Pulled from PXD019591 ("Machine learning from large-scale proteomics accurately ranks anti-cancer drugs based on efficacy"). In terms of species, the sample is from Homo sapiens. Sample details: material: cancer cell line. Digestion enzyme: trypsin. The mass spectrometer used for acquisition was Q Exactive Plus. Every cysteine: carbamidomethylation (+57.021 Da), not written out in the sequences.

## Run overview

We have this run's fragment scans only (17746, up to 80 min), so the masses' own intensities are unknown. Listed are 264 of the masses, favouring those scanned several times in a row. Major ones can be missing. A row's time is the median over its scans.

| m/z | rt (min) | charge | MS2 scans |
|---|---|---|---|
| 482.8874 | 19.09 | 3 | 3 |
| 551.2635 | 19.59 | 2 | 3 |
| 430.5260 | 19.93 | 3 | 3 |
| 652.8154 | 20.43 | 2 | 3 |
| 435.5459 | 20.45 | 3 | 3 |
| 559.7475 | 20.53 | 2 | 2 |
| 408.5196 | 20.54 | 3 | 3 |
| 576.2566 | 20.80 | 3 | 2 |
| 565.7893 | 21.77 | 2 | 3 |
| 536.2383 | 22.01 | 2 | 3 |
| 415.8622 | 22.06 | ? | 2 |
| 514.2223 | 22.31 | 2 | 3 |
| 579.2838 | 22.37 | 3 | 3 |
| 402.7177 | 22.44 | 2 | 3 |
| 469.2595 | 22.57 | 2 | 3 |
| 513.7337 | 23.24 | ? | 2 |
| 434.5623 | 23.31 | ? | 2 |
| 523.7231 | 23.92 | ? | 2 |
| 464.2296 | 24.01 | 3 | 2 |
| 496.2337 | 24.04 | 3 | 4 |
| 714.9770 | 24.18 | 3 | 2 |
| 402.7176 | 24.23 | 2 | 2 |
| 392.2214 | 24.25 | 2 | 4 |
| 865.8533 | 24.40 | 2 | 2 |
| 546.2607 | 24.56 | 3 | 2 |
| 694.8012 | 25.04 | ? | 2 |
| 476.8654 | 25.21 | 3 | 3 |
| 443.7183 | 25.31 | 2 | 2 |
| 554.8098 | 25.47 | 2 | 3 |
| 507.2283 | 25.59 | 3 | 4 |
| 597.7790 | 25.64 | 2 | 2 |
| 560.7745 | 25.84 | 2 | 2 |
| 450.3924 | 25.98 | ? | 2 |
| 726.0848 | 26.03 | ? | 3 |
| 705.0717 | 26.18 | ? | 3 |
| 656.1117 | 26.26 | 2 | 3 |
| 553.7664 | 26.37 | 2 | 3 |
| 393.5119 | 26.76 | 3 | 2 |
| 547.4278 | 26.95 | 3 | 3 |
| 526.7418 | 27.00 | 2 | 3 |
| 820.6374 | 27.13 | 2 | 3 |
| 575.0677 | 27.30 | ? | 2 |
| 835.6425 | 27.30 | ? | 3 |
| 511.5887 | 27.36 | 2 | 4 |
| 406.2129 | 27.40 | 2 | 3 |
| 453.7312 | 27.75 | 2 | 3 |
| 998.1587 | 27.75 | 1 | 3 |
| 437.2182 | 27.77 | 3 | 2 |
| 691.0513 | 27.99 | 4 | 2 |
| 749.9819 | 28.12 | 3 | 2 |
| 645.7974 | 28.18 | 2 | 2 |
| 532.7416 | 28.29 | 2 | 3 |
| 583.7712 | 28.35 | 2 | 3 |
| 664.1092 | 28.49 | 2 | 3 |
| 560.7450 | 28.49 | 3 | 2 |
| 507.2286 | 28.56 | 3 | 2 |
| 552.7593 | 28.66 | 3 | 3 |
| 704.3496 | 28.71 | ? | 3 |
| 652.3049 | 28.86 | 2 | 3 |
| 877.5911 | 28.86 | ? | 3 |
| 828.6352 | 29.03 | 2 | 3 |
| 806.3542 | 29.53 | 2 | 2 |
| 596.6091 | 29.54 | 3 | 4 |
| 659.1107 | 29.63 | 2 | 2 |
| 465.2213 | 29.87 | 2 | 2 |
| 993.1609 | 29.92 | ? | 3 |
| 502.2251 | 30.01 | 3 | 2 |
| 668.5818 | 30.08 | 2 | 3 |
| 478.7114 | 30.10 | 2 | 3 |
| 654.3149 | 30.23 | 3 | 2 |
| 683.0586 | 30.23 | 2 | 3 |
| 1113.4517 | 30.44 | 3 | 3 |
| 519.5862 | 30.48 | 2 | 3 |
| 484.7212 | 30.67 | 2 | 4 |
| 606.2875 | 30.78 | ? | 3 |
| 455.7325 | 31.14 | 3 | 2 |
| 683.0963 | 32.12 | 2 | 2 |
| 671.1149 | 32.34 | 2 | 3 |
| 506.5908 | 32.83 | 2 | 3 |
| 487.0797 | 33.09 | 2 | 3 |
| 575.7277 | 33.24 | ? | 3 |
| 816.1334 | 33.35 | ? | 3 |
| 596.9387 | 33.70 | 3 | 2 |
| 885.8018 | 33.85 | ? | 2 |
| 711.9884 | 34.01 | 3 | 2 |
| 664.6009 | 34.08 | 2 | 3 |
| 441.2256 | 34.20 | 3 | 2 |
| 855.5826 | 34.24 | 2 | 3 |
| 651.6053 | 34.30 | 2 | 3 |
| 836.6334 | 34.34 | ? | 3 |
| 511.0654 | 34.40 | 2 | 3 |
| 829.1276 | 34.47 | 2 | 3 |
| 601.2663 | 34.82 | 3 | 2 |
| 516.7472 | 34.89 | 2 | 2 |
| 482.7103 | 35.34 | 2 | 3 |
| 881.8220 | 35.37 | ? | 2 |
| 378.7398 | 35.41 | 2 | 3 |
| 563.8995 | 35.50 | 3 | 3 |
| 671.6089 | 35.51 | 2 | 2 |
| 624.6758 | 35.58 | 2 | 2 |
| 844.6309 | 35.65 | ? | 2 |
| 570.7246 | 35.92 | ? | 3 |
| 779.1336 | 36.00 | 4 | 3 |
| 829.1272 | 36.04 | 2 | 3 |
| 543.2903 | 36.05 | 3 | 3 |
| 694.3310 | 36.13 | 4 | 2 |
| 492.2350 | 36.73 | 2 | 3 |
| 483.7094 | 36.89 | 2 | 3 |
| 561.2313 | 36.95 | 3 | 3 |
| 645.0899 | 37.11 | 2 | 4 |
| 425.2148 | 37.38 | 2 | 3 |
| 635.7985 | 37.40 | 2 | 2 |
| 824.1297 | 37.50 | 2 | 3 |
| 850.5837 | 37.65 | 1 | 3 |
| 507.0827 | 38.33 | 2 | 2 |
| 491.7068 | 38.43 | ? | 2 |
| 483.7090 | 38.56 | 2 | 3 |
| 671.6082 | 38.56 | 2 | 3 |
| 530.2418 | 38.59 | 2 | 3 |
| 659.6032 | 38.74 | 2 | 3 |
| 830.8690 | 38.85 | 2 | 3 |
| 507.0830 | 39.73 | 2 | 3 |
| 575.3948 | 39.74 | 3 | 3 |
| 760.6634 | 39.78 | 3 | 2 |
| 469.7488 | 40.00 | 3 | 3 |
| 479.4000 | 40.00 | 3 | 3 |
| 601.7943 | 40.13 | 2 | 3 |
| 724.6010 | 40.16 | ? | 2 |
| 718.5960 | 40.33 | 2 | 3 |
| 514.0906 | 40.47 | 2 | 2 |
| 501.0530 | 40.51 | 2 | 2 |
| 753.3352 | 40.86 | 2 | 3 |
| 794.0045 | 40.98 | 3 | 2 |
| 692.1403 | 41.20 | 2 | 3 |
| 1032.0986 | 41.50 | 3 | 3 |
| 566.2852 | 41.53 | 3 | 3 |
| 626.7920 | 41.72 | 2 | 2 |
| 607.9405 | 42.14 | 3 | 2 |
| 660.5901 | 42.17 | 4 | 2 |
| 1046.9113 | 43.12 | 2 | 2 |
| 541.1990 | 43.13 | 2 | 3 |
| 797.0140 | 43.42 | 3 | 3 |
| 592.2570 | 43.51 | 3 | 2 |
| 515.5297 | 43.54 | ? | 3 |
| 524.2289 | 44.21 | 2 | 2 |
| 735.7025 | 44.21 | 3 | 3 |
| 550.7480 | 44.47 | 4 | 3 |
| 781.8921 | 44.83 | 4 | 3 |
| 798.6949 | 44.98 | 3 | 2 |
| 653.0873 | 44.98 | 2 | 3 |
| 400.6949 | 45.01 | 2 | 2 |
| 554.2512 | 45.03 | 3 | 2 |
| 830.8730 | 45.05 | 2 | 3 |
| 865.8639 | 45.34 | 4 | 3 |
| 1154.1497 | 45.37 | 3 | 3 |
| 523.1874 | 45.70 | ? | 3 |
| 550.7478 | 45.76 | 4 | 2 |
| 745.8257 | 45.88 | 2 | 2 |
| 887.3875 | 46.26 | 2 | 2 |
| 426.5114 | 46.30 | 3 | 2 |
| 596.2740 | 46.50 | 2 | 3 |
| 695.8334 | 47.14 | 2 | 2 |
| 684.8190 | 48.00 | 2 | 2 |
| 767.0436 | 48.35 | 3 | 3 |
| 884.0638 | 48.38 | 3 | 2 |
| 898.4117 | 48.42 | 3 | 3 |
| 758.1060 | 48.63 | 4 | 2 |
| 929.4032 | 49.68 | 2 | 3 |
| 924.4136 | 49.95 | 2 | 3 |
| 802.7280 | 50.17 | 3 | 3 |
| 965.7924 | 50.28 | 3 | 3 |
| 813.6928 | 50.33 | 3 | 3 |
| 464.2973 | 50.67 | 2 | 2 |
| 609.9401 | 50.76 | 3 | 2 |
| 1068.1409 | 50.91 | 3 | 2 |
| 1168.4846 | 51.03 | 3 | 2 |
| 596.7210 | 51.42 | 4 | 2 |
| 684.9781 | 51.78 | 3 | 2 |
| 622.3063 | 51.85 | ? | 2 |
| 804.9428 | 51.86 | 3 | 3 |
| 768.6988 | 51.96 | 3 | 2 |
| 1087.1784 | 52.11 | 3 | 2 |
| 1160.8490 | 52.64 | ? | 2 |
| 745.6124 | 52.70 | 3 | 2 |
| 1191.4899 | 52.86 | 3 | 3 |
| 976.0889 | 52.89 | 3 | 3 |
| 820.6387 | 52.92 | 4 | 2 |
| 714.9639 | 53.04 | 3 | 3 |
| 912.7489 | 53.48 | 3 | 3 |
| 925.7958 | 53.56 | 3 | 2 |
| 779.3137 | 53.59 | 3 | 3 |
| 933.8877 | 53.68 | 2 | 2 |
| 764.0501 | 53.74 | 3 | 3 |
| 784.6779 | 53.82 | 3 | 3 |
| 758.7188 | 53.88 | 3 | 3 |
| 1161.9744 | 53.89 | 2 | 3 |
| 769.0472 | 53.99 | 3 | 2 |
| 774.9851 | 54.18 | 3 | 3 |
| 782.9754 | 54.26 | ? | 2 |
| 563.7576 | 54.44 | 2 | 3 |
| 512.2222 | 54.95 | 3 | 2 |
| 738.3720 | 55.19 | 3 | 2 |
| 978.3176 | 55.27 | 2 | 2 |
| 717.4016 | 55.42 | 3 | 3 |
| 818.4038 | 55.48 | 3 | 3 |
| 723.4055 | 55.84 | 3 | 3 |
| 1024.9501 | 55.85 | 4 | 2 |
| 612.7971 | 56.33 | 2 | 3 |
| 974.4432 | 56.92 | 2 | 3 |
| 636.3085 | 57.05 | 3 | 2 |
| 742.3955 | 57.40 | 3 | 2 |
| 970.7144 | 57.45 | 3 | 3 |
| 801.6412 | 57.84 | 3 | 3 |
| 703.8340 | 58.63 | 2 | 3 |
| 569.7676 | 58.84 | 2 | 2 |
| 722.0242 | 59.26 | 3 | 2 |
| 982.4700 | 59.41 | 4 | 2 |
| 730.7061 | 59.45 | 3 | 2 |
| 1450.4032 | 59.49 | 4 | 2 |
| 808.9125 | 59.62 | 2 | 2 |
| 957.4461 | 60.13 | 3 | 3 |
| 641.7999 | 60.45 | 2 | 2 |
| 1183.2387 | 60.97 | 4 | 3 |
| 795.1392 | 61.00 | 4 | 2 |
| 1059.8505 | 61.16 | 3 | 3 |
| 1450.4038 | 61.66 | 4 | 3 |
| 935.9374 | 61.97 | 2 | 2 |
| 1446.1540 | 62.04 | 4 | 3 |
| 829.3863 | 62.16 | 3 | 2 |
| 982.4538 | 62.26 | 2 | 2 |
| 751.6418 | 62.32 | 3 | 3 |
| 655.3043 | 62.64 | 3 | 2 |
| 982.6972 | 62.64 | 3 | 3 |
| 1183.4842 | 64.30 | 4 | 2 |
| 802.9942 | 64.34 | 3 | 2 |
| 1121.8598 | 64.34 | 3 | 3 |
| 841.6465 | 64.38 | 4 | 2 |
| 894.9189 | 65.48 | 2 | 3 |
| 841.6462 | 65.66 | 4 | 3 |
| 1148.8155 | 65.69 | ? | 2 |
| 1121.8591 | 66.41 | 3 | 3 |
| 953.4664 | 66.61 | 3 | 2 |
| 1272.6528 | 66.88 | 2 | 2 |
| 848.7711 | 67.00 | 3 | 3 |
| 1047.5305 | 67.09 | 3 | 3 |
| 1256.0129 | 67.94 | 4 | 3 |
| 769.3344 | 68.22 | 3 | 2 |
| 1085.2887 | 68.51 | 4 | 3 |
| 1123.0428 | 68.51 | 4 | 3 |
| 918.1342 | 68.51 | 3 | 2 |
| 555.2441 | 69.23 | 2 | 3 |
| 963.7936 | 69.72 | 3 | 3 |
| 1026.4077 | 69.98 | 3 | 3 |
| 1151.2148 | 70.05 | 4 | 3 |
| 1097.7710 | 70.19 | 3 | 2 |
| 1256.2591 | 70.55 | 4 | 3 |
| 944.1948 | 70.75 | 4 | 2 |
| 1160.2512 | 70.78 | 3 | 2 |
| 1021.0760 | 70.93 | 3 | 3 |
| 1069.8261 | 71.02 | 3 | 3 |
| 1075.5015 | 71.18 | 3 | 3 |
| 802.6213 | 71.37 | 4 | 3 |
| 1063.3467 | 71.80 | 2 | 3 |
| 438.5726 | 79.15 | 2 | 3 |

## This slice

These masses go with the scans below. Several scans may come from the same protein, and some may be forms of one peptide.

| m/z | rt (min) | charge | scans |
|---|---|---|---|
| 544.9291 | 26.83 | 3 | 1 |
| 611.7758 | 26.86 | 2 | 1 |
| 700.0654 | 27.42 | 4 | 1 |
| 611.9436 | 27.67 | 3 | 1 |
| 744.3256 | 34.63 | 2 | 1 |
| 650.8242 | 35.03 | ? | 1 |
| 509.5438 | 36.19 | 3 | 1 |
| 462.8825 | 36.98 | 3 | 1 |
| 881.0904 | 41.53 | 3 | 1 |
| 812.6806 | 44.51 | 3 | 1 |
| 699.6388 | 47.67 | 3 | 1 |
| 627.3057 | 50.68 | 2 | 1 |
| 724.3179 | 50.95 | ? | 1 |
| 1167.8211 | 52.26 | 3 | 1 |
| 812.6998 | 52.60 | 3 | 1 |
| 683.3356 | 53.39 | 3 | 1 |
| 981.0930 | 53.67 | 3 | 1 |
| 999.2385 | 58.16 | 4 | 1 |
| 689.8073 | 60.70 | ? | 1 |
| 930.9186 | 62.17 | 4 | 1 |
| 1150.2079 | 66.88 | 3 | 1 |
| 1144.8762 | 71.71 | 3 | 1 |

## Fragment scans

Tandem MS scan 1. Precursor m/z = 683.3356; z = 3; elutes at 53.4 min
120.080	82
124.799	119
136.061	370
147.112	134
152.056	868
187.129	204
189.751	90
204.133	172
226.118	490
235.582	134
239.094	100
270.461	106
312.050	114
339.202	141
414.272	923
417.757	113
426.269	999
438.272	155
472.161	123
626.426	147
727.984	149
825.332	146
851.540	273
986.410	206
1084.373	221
Identified fragments: none made
Best match: unidentified

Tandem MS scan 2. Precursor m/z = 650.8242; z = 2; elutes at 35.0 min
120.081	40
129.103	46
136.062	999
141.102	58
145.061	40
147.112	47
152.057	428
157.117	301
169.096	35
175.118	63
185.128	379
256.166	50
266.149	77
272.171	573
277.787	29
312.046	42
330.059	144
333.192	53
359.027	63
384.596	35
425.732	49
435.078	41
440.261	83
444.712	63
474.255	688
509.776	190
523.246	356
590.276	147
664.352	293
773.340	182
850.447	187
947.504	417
Identified fragments: 141.102 [AP-CO internal] | 169.096 [AP internal] | 175.118 [y1] | 185.128 [b2] | 256.166 [b3] | 272.171 [y2] | 425.732 [y8-H3PO4++] | 440.261 [y4-H3PO4] | 474.255 [y9-H3PO4++] | 509.776 [y10-H3PO4++] | 523.246 [y9++] | 664.352 [y6-H3PO4] | 850.447 [y8-H3PO4] | 947.504 [y9-H3PO4]
Best match: LAAPSVSHVS[+79.9663]PR, 95%
Protein: ATR-interacting protein (ATRIP, Q8WXE1)

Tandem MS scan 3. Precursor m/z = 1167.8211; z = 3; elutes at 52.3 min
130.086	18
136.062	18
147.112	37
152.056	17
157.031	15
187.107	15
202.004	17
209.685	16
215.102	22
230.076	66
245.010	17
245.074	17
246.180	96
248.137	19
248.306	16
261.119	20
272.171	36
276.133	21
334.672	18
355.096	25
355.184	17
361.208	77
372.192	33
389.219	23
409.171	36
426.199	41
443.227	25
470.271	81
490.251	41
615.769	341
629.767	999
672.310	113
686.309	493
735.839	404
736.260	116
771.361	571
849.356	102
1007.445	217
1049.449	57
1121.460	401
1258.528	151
Identified fragments: none made
Best match: unknown

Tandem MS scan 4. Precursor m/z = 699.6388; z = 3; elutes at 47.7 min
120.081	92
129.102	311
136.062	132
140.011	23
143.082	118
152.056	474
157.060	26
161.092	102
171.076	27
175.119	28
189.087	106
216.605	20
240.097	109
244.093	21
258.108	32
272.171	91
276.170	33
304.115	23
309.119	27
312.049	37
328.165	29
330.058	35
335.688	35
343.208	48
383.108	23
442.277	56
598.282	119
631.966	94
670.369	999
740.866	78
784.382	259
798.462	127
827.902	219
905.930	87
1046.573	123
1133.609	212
Identified fragments: 120.081 [immonium F] | 161.092 [a2] | 171.076 [b2-H2O] | 175.119 [y1] | 189.087 [b2] | 258.108 [b3-H3PO4] | 272.171 [y2] | 276.170 [FK internal] | 304.115 [SDT internal] | 328.165 [PMV internal] | 335.688 [y6++] | 343.208 [y3] | 442.277 [y4] | 670.369 [y6] | 740.866 [y13++] | 784.382 [y14++] | 798.462 [y7] | 827.902 [y15++] | 905.930 [y17-H3PO4++] | 1046.573 [y9] | 1133.609 [y10]
Best match: STS[+79.9663]SSSDTMSTFKPMVAPR, 65%; or STSS[+79.9663]SSDTMSTFKPMVAPR, 30%
Protein: SLIT-ROBO Rho GTPase-activating protein 1 (SRGAP1, Q7Z6B7)

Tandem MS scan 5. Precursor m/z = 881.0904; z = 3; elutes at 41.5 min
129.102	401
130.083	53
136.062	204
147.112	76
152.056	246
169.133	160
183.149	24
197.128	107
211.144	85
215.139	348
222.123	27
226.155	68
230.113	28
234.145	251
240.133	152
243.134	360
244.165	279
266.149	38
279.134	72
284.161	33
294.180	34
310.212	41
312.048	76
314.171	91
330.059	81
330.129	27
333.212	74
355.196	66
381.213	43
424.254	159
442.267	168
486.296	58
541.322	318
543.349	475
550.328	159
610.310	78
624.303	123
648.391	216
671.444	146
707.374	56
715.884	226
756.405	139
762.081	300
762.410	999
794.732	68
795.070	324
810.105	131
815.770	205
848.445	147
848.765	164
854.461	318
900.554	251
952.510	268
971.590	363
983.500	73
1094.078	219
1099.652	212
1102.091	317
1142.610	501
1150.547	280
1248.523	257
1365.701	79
Identified fragments: 129.102 [y1-H2O] | 147.112 [y1] | 215.139 [a2] | 234.145 [y2] | 243.134 [b2] | 310.212 [PLV internal] | 314.171 [b3] | 330.129 [EAE internal] | 333.212 [y3] | 442.267 [y8-NH3++] | 486.296 [y9++] | 541.322 [y10-H2O++] | 543.349 [y5] | 550.328 [y10++] | 648.391 [y12++] | 671.444 [y6] | 848.445 [prec-H3PO4+++] | 900.554 [y8] | 971.590 [y9] | 1099.652 [y10] | 1248.523 [b11-H3PO4]
Best match: LEAEEGRNS[+79.9663]LS[+79.9663]PVQATQKPLVSK, 99%
Protein: Ladinin-1 (LAD1, O00515)

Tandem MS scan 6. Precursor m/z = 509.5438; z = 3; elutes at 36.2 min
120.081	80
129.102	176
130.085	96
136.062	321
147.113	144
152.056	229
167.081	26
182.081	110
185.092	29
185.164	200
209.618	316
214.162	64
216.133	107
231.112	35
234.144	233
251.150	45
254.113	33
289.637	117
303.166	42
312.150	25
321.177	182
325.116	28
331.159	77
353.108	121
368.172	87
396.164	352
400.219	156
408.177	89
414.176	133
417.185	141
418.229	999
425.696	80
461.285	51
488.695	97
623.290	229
Identified fragments: 120.081 [immonium F] | 129.102 [y1-H2O] | 130.085 [y1-NH3] | 147.113 [y1] | 167.081 [PS-H2O internal] | 185.092 [PS internal] | 209.618 [y4++] | 216.133 [y2-H2O] | 234.144 [y2] | 251.150 [HL internal] | 303.166 [y3-H2O] | 312.150 [b5-H2O++] | 321.177 [y3] | 396.164 [b3-H2O] | 400.219 [y4-H2O] | 414.176 [b3] | 418.229 [y4] | 623.290 [b5-H2O]
Best match: EFHLNES[+79.9663]GDPSSK, 90%
Protein: Protein SET (SET, Q01105) (or a close relative)

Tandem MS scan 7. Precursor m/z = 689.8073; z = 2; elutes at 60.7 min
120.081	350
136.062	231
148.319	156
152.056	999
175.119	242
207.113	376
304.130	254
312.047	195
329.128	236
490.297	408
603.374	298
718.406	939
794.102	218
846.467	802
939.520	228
Identified fragments: 120.081 [immonium F] | 175.119 [y1] | 207.113 [a2] | 304.130 [b3-H3PO4] | 490.297 [y4] | 718.406 [y6] | 846.467 [y7]
Best match: SFS[+79.9663]MQDLTTIR, 55%; or S[+79.9663]FSMQDLTTIR, 45%
Protein: Receptor expression-enhancing protein 1 (REEP1, Q9H902)

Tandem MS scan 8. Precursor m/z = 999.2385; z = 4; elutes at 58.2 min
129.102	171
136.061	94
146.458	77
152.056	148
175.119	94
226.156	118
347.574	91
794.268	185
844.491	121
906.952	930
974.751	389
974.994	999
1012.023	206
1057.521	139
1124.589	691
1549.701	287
Identified fragments: 175.119 [y1] | 226.156 [PK internal] | 844.491 [y7] | 906.952 [y16++] | 974.751 [prec-H3PO4++++] | 974.994 [prec-H3PO4++++ isotope] | 1012.023 [y18++] | 1124.589 [y20++] | 1549.701 [b15-H3PO4]
Best match: [-17.0265]-QASAS[+79.9663]ERLPSVEEAEVPKPLPPASKDEDEDIQSILR, 25%; or [-17.0265]-QAS[+79.9663]ASERLPSVEEAEVPKPLPPASKDEDEDIQSILR, 20%; or [-17.0265]-QASASERLPS[+79.9663]VEEAEVPKPLPPASKDEDEDIQSILR, 15%
Protein: Ladinin-1 (LAD1, O00515), if the peptide is right

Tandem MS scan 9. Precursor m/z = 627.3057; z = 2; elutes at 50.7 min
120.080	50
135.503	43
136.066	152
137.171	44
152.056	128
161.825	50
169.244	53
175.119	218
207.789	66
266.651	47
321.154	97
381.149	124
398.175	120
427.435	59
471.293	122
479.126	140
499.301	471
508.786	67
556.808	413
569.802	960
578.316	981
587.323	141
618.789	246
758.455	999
Identified fragments: none made
Best match: none found

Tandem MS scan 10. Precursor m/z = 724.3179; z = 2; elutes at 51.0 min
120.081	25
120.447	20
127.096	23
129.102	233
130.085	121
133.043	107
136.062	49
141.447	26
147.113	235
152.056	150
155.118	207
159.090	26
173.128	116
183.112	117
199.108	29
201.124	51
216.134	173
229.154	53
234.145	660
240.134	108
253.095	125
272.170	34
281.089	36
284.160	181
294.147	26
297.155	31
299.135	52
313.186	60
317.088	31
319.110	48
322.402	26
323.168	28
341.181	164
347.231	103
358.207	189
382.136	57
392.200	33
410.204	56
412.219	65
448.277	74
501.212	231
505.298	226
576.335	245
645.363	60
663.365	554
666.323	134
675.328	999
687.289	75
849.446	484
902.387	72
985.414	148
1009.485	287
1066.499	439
Identified fragments: 129.102 [y1-H2O] | 130.085 [y1-NH3] | 133.043 [immonium C(cam)] | 147.113 [y1] | 159.090 [immonium W] | 173.128 [IS-CO internal] | 183.112 [b2-H3PO4] | 201.124 [IS internal] | 216.134 [y2-H2O] | 234.145 [y2] | 253.095 [a2] | 281.089 [b2] | 284.160 [b3-H3PO4] | 319.110 [TGC internal] | 341.181 [b4-H3PO4] | 347.231 [y3] | 382.136 [b3] | 448.277 [y4] | 501.212 [b5-H3PO4] | 505.298 [y5] | 576.335 [y6] | 663.365 [y7] | 675.328 [prec-H3PO4++] | 687.289 [b6-H3PO4] | 849.446 [y8] | 902.387 [b9-H3PO4] | 1009.485 [y9] | 1066.499 [y10]
Best match: S[+79.9663]LTGCWSAGTISK, 90%; or SLT[+79.9663]GCWSAGTISK, 5%
Protein: Keratin, type II cytoskeletal 80 (KRT80, Q6KB66) (or a close relative), a common contaminant

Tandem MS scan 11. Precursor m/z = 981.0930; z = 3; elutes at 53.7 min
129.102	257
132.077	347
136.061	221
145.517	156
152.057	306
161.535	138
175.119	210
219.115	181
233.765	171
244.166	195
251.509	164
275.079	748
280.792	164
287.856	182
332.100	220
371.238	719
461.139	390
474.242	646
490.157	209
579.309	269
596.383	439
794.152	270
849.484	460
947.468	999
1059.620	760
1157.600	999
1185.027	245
Identified fragments: 175.119 [y1] | 275.079 [b2] | 332.100 [b3] | 371.238 [y3] | 461.139 [b4] | 474.242 [y8++] | 579.309 [y10++] | 596.383 [y5] | 849.484 [y8-H3PO4] | 947.468 [y8] | 1059.620 [y10-H3PO4] | 1157.600 [y10]
Best match: NCGEIFCNACSDNELPLPSS[+79.9663]PKPVR, 80%; or NCGEIFCNACSDNELPLPS[+79.9663]SPKPVR, 10%
Protein: RUN and FYVE domain-containing protein 2 (RUFY2, Q8WXA3)

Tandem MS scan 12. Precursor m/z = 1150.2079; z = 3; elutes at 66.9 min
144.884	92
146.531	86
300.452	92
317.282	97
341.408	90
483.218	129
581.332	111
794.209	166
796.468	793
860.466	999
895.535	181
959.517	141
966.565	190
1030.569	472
Identified fragments: 483.218 [PQAAD internal] | 796.468 [y8-CH4SO] | 860.466 [y8] | 895.535 [y9-CH4SO] | 959.517 [y9] | 1030.569 [y10]
Best match: SCSPS[+79.9663]PVSPQVQPQAADTISDSVAVPASLLGM[+15.9949]R, 15%; or SCS[+79.9663]PSPVSPQVQPQAADTISDSVAVPASLLGM[+15.9949]R, 15%; or SCSPSPVS[+79.9663]PQVQPQAADTISDSVAVPASLLGM[+15.9949]R, 10%; or SCSPSPVSPQVQPQAADTIS[+79.9663]DSVAVPASLLGM[+15.9949]R, 10%
Protein: Anillin (ANLN, Q9NQW6), if the peptide is right

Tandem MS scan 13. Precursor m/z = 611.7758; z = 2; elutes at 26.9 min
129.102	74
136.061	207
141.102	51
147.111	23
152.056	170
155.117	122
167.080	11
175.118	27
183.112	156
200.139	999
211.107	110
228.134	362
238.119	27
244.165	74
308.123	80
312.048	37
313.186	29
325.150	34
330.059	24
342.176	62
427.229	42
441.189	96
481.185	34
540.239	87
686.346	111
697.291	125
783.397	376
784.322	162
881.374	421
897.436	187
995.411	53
Identified fragments: 129.102 [y1-H2O] | 147.111 [y1] | 200.139 [a2] | 211.107 [b2-NH3] | 228.134 [b2] | 244.165 [y2] | 313.186 [y3-H3PO4] | 325.150 [b3-NH3] | 342.176 [b3] | 427.229 [y4-H3PO4] | 441.189 [y8++] | 686.346 [y7-H3PO4] | 697.291 [y6] | 783.397 [y8-H3PO4] | 784.322 [y7] | 881.374 [y8] | 897.436 [y9-H3PO4] | 995.411 [y9]
Best match: NINPSTANS[+79.9663]PK, 98%
Protein: Transcriptional coactivator YAP1 (YAP1, P46937)

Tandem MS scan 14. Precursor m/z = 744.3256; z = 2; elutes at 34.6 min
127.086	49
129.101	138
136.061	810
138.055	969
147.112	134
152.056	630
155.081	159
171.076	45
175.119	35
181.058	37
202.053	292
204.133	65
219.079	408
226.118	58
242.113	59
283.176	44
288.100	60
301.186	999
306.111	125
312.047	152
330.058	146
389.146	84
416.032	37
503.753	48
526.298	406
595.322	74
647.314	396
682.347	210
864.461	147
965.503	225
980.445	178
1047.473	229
Identified fragments: 129.101 [y1-H2O] | 147.112 [y1] | 155.081 [b2-CH4SO] | 204.133 [y2] | 219.079 [b2] | 242.113 [b3-CH4SO] | 283.176 [y3-H2O] | 288.100 [b3-H2O] | 301.186 [y3] | 306.111 [b3] | 389.146 [b4-H2O] | 526.298 [y5] | 595.322 [y6-H3PO4] | 682.347 [y7-H3PO4] | 980.445 [y9]
Best match: AM[+15.9949]STTSISS[+79.9663]PQPGK, 85%; or AM[+15.9949]STTSIS[+79.9663]SPQPGK, 10%
Protein: Drebrin-like protein (DBNL, Q9UJU6)

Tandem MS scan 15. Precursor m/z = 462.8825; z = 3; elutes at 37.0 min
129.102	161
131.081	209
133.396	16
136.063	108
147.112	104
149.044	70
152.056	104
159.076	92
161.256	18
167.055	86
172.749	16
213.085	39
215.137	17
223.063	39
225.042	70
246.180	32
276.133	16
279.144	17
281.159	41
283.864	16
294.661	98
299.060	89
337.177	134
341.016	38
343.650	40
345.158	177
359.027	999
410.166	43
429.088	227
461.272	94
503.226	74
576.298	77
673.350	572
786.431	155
Identified fragments: 129.102 [y1-H2O] | 131.081 [a2] | 147.112 [y1] | 159.076 [b2] | 246.180 [y2] | 337.177 [y6++] | 461.272 [y4] | 503.226 [b5-H3PO4] | 576.298 [y5] | 673.350 [y6] | 786.431 [y7]
Best match: SAS[+79.9663]M[+15.9949]KLPDNTVK, 85%; or S[+79.9663]ASM[+15.9949]KLPDNTVK, 15%
Protein: Ladinin-1 (LAD1, O00515)

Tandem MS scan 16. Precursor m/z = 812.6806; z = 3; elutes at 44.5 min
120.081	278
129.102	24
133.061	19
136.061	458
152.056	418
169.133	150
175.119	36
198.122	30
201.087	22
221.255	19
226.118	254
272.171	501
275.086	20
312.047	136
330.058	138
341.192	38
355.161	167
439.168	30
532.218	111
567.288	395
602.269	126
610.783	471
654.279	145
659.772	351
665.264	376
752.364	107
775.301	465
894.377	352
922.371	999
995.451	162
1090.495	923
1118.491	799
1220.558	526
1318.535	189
Identified fragments: 120.081 [immonium F] | 175.119 [y1] | 198.122 [PQ-CO internal] | 226.118 [PQ internal] | 272.171 [y2] | 341.192 [y3-H3PO4] | 355.161 [PQE internal] | 439.168 [y3] | 532.218 [b4] | 567.288 [y5-H3PO4] | 610.783 [y11-H3PO4++] | 654.279 [PQENGQ internal] | 659.772 [y11++] | 665.264 [y5] | 752.364 [y7-H3PO4] | 775.301 [b7] | 894.377 [a8] | 922.371 [b8] | 995.451 [y9-H3PO4] | 1090.495 [a10] | 1118.491 [b10] | 1220.558 [y11-H3PO4] | 1318.535 [y11]
Best match: RMEDEGGFPVPQENGQPES[+79.9663]PR, 99%
Protein: Protein FAM83H (FAM83H, Q6ZRV2)

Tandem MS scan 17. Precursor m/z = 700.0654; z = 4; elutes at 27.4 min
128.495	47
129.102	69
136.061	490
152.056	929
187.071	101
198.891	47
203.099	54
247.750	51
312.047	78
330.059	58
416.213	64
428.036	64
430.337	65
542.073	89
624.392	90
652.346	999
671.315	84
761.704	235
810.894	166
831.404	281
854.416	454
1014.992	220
Identified fragments: 129.102 [y1-H2O] | 187.071 [b2] | 416.213 [y9++] | 810.894 [y16++] | 831.404 [y9] | 854.416 [y17++] | 1014.992 [y20++]
Best match: ADTEGKS[+79.9663]PSHSSSNRPFTPPTSTGGSK, 50%; or ADT[+79.9663]EGKSPSHSSSNRPFTPPTSTGGSK, 10%
Protein: Mediator of RNA polymerase II transcription subunit 1 (MED1, Q15648), if the peptide is right

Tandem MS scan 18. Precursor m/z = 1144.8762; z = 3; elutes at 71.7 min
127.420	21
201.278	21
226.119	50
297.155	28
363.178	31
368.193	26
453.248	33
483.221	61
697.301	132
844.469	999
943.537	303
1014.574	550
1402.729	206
Identified fragments: 226.119 [PQ internal] | 297.155 [PQA internal] | 363.178 [y3] | 368.193 [PQAA internal] | 453.248 [PQVQ internal] | 483.221 [PQAAD internal] | 697.301 [b7-H3PO4] | 844.469 [y8] | 943.537 [y9] | 1014.574 [y10] | 1402.729 [y14]
Best match: SCSPS[+79.9663]PVSPQVQPQAADTISDSVAVPASLLGMR, 20%; or SCS[+79.9663]PSPVSPQVQPQAADTISDSVAVPASLLGMR, 20%; or S[+79.9663]CSPSPVSPQVQPQAADTISDSVAVPASLLGMR, 10%; or SCSPSPVS[+79.9663]PQVQPQAADTISDSVAVPASLLGMR, 5%
Protein: Anillin (ANLN, Q9NQW6), if the peptide is right

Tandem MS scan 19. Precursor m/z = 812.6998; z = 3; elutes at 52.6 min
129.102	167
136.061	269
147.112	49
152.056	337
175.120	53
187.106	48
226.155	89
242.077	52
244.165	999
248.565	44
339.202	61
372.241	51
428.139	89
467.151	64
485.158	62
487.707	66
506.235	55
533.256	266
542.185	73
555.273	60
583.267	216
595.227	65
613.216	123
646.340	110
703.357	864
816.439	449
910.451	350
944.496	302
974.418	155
Identified fragments: 129.102 [y1-H2O] | 147.112 [y1] | 226.155 [y2-H2O] | 244.165 [y2] | 533.256 [y5] | 555.273 [a5] | 583.267 [b5] | 646.340 [y6] | 703.357 [y7] | 816.439 [y8] | 910.451 [b8] | 944.496 [y10]
Best match: [-17.0265]-QKEDVEVVGGS[+79.9663]DGEGAIGLSSDPK, 90%
Protein: Anaphase-promoting complex subunit CDC26 (CDC26, Q8NHZ8)

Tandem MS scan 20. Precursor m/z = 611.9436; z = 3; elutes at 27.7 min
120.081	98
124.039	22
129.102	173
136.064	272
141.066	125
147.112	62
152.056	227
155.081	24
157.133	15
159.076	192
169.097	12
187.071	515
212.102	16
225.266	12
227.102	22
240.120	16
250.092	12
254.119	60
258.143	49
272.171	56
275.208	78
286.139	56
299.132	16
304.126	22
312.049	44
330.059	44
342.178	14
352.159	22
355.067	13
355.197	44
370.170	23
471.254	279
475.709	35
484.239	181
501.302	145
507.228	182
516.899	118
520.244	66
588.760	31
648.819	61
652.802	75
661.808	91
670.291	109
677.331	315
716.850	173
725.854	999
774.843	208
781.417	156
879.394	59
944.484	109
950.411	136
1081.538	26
Identified fragments: 129.102 [y1-H2O] | 147.112 [y1] | 155.081 [PG internal] | 159.076 [a2] | 187.071 [b2] | 212.102 [PGG internal] | 227.102 [PE internal] | 258.143 [a3] | 275.208 [y2] | 286.139 [b3] | 299.132 [PGGS internal] | 355.197 [PEK internal] | 370.170 [PGGSA internal] | 501.302 [y4] | 507.228 [PGGSAH internal] | 516.899 [y15+++] | 648.819 [y13-H3PO4++] | 677.331 [y14-H3PO4++] | 725.854 [y15-H3PO4++] | 774.843 [y15++] | 781.417 [y8-H3PO4] | 879.394 [y8] | 944.484 [y9-H3PO4] | 1081.538 [y10-H3PO4]
Best match: GEVPGGSAHYGGPS[+79.9663]PEKK, 99%
Protein: ATP-dependent DNA helicase Q5 (RECQL5, O94762)

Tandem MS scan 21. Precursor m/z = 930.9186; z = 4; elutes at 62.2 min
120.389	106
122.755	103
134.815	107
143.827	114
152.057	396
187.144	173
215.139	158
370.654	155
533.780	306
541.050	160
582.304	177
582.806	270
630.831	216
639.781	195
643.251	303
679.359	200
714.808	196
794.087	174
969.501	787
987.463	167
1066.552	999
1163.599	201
Identified fragments: none made
Best match: unidentified

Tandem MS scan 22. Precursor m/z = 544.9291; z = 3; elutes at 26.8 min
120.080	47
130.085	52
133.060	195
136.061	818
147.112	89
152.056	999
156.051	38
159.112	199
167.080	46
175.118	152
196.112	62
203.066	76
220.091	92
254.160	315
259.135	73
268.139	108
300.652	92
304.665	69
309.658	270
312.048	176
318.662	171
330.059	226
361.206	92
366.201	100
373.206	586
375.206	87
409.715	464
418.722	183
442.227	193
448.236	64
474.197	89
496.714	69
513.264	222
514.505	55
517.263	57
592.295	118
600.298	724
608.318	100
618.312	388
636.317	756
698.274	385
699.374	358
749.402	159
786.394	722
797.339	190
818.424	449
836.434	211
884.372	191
Identified fragments: 130.085 [y1-NH3] | 147.112 [y1] | 196.112 [b3++] | 254.160 [b2] | 259.135 [b5-H2O++] | 268.139 [b5++] | 300.652 [y6-H3PO4++] | 309.658 [b6-H2O++] | 318.662 [b6++] | 366.201 [b7-H2O++] | 373.206 [y3] | 375.206 [b7++] | 409.715 [b8-H2O++] | 418.722 [b8++] | 442.227 [y4-H3PO4] | 448.236 [b4] | 513.264 [y5-H3PO4] | 517.263 [b5-H2O] | 600.298 [y6-H3PO4] | 618.312 [b6-H2O] | 636.317 [b6] | 698.274 [y6] | 699.374 [y7-H3PO4] | 749.402 [b7] | 786.394 [y8-H3PO4] | 797.339 [y7] | 818.424 [b8-H2O] | 836.434 [b8] | 884.372 [y8]
Best match: RPHGSTLSVSAS[+79.9663]PEK, 99%
Protein: USP6 N-terminal-like protein (USP6NL, Q92738)

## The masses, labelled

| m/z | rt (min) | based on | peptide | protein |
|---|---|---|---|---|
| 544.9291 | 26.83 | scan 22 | RPHGSTLSVSAS[+79.9663]PEK | USP6NL |
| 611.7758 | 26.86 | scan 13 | NINPSTANS[+79.9663]PK | YAP1 |
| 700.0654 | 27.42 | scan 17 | ADTEGKS[+79.9663]PSHSSSNRPFTPPTSTGGSK (only a guess) | MED1, if the peptide is right |
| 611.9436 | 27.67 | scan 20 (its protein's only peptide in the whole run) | GEVPGGSAHYGGPS[+79.9663]PEKK | RECQL5 (rests on one peptide) |
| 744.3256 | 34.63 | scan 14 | AM[+15.9949]STTSISS[+79.9663]PQPGK (site uncertain) | DBNL |
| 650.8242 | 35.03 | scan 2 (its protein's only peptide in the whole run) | LAAPSVSHVS[+79.9663]PR | ATRIP (rests on one peptide) |
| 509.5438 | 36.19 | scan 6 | EFHLNES[+79.9663]GDPSSK | SET (or a close relative) |
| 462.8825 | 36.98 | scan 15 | SAS[+79.9663]M[+15.9949]KLPDNTVK (site uncertain) | LAD1 |
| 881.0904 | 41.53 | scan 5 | LEAEEGRNS[+79.9663]LS[+79.9663]PVQATQKPLVSK | LAD1 |
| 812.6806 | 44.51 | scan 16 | RMEDEGGFPVPQENGQPES[+79.9663]PR | FAM83H |
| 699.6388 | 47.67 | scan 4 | STS[+79.9663]SSSDTMSTFKPMVAPR (site uncertain) | SRGAP1 |
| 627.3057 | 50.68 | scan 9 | no label | - |
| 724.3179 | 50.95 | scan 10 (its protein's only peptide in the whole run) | S[+79.9663]LTGCWSAGTISK (site uncertain) | KRT80 (or a close relative), a contaminant (rests on one peptide) |
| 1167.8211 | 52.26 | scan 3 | no label | - |
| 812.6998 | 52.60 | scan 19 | [-17.0265]-QKEDVEVVGGS[+79.9663]DGEGAIGLSSDPK | CDC26 |
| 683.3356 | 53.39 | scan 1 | no label | - |
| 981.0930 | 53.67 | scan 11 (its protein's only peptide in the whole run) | NCGEIFCNACSDNELPLPSS[+79.9663]PKPVR (site uncertain) | RUFY2 (rests on one peptide) |
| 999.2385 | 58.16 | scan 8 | [-17.0265]-QASAS[+79.9663]ERLPSVEEAEVPKPLPPASKDEDEDIQSILR (only a guess) | LAD1, if the peptide is right |
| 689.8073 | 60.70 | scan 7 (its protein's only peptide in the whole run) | SFS[+79.9663]MQDLTTIR (site uncertain) | REEP1 (rests on one peptide) |
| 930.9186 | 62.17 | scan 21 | no label | - |
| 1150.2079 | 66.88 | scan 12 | SCSPS[+79.9663]PVSPQVQPQAADTISDSVAVPASLLGM[+15.9949]R (only a guess) | ANLN, if the peptide is right |
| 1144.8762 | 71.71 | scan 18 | SCSPS[+79.9663]PVSPQVQPQAADTISDSVAVPASLLGMR (only a guess) | ANLN, if the peptide is right |

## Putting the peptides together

- Scans 5 and 15: 2 peptides of Ladinin-1 (LAD1, O00515). These scans cover residues 113-135 and 392-403 of its 517 residues. Scan 8 may belong here too.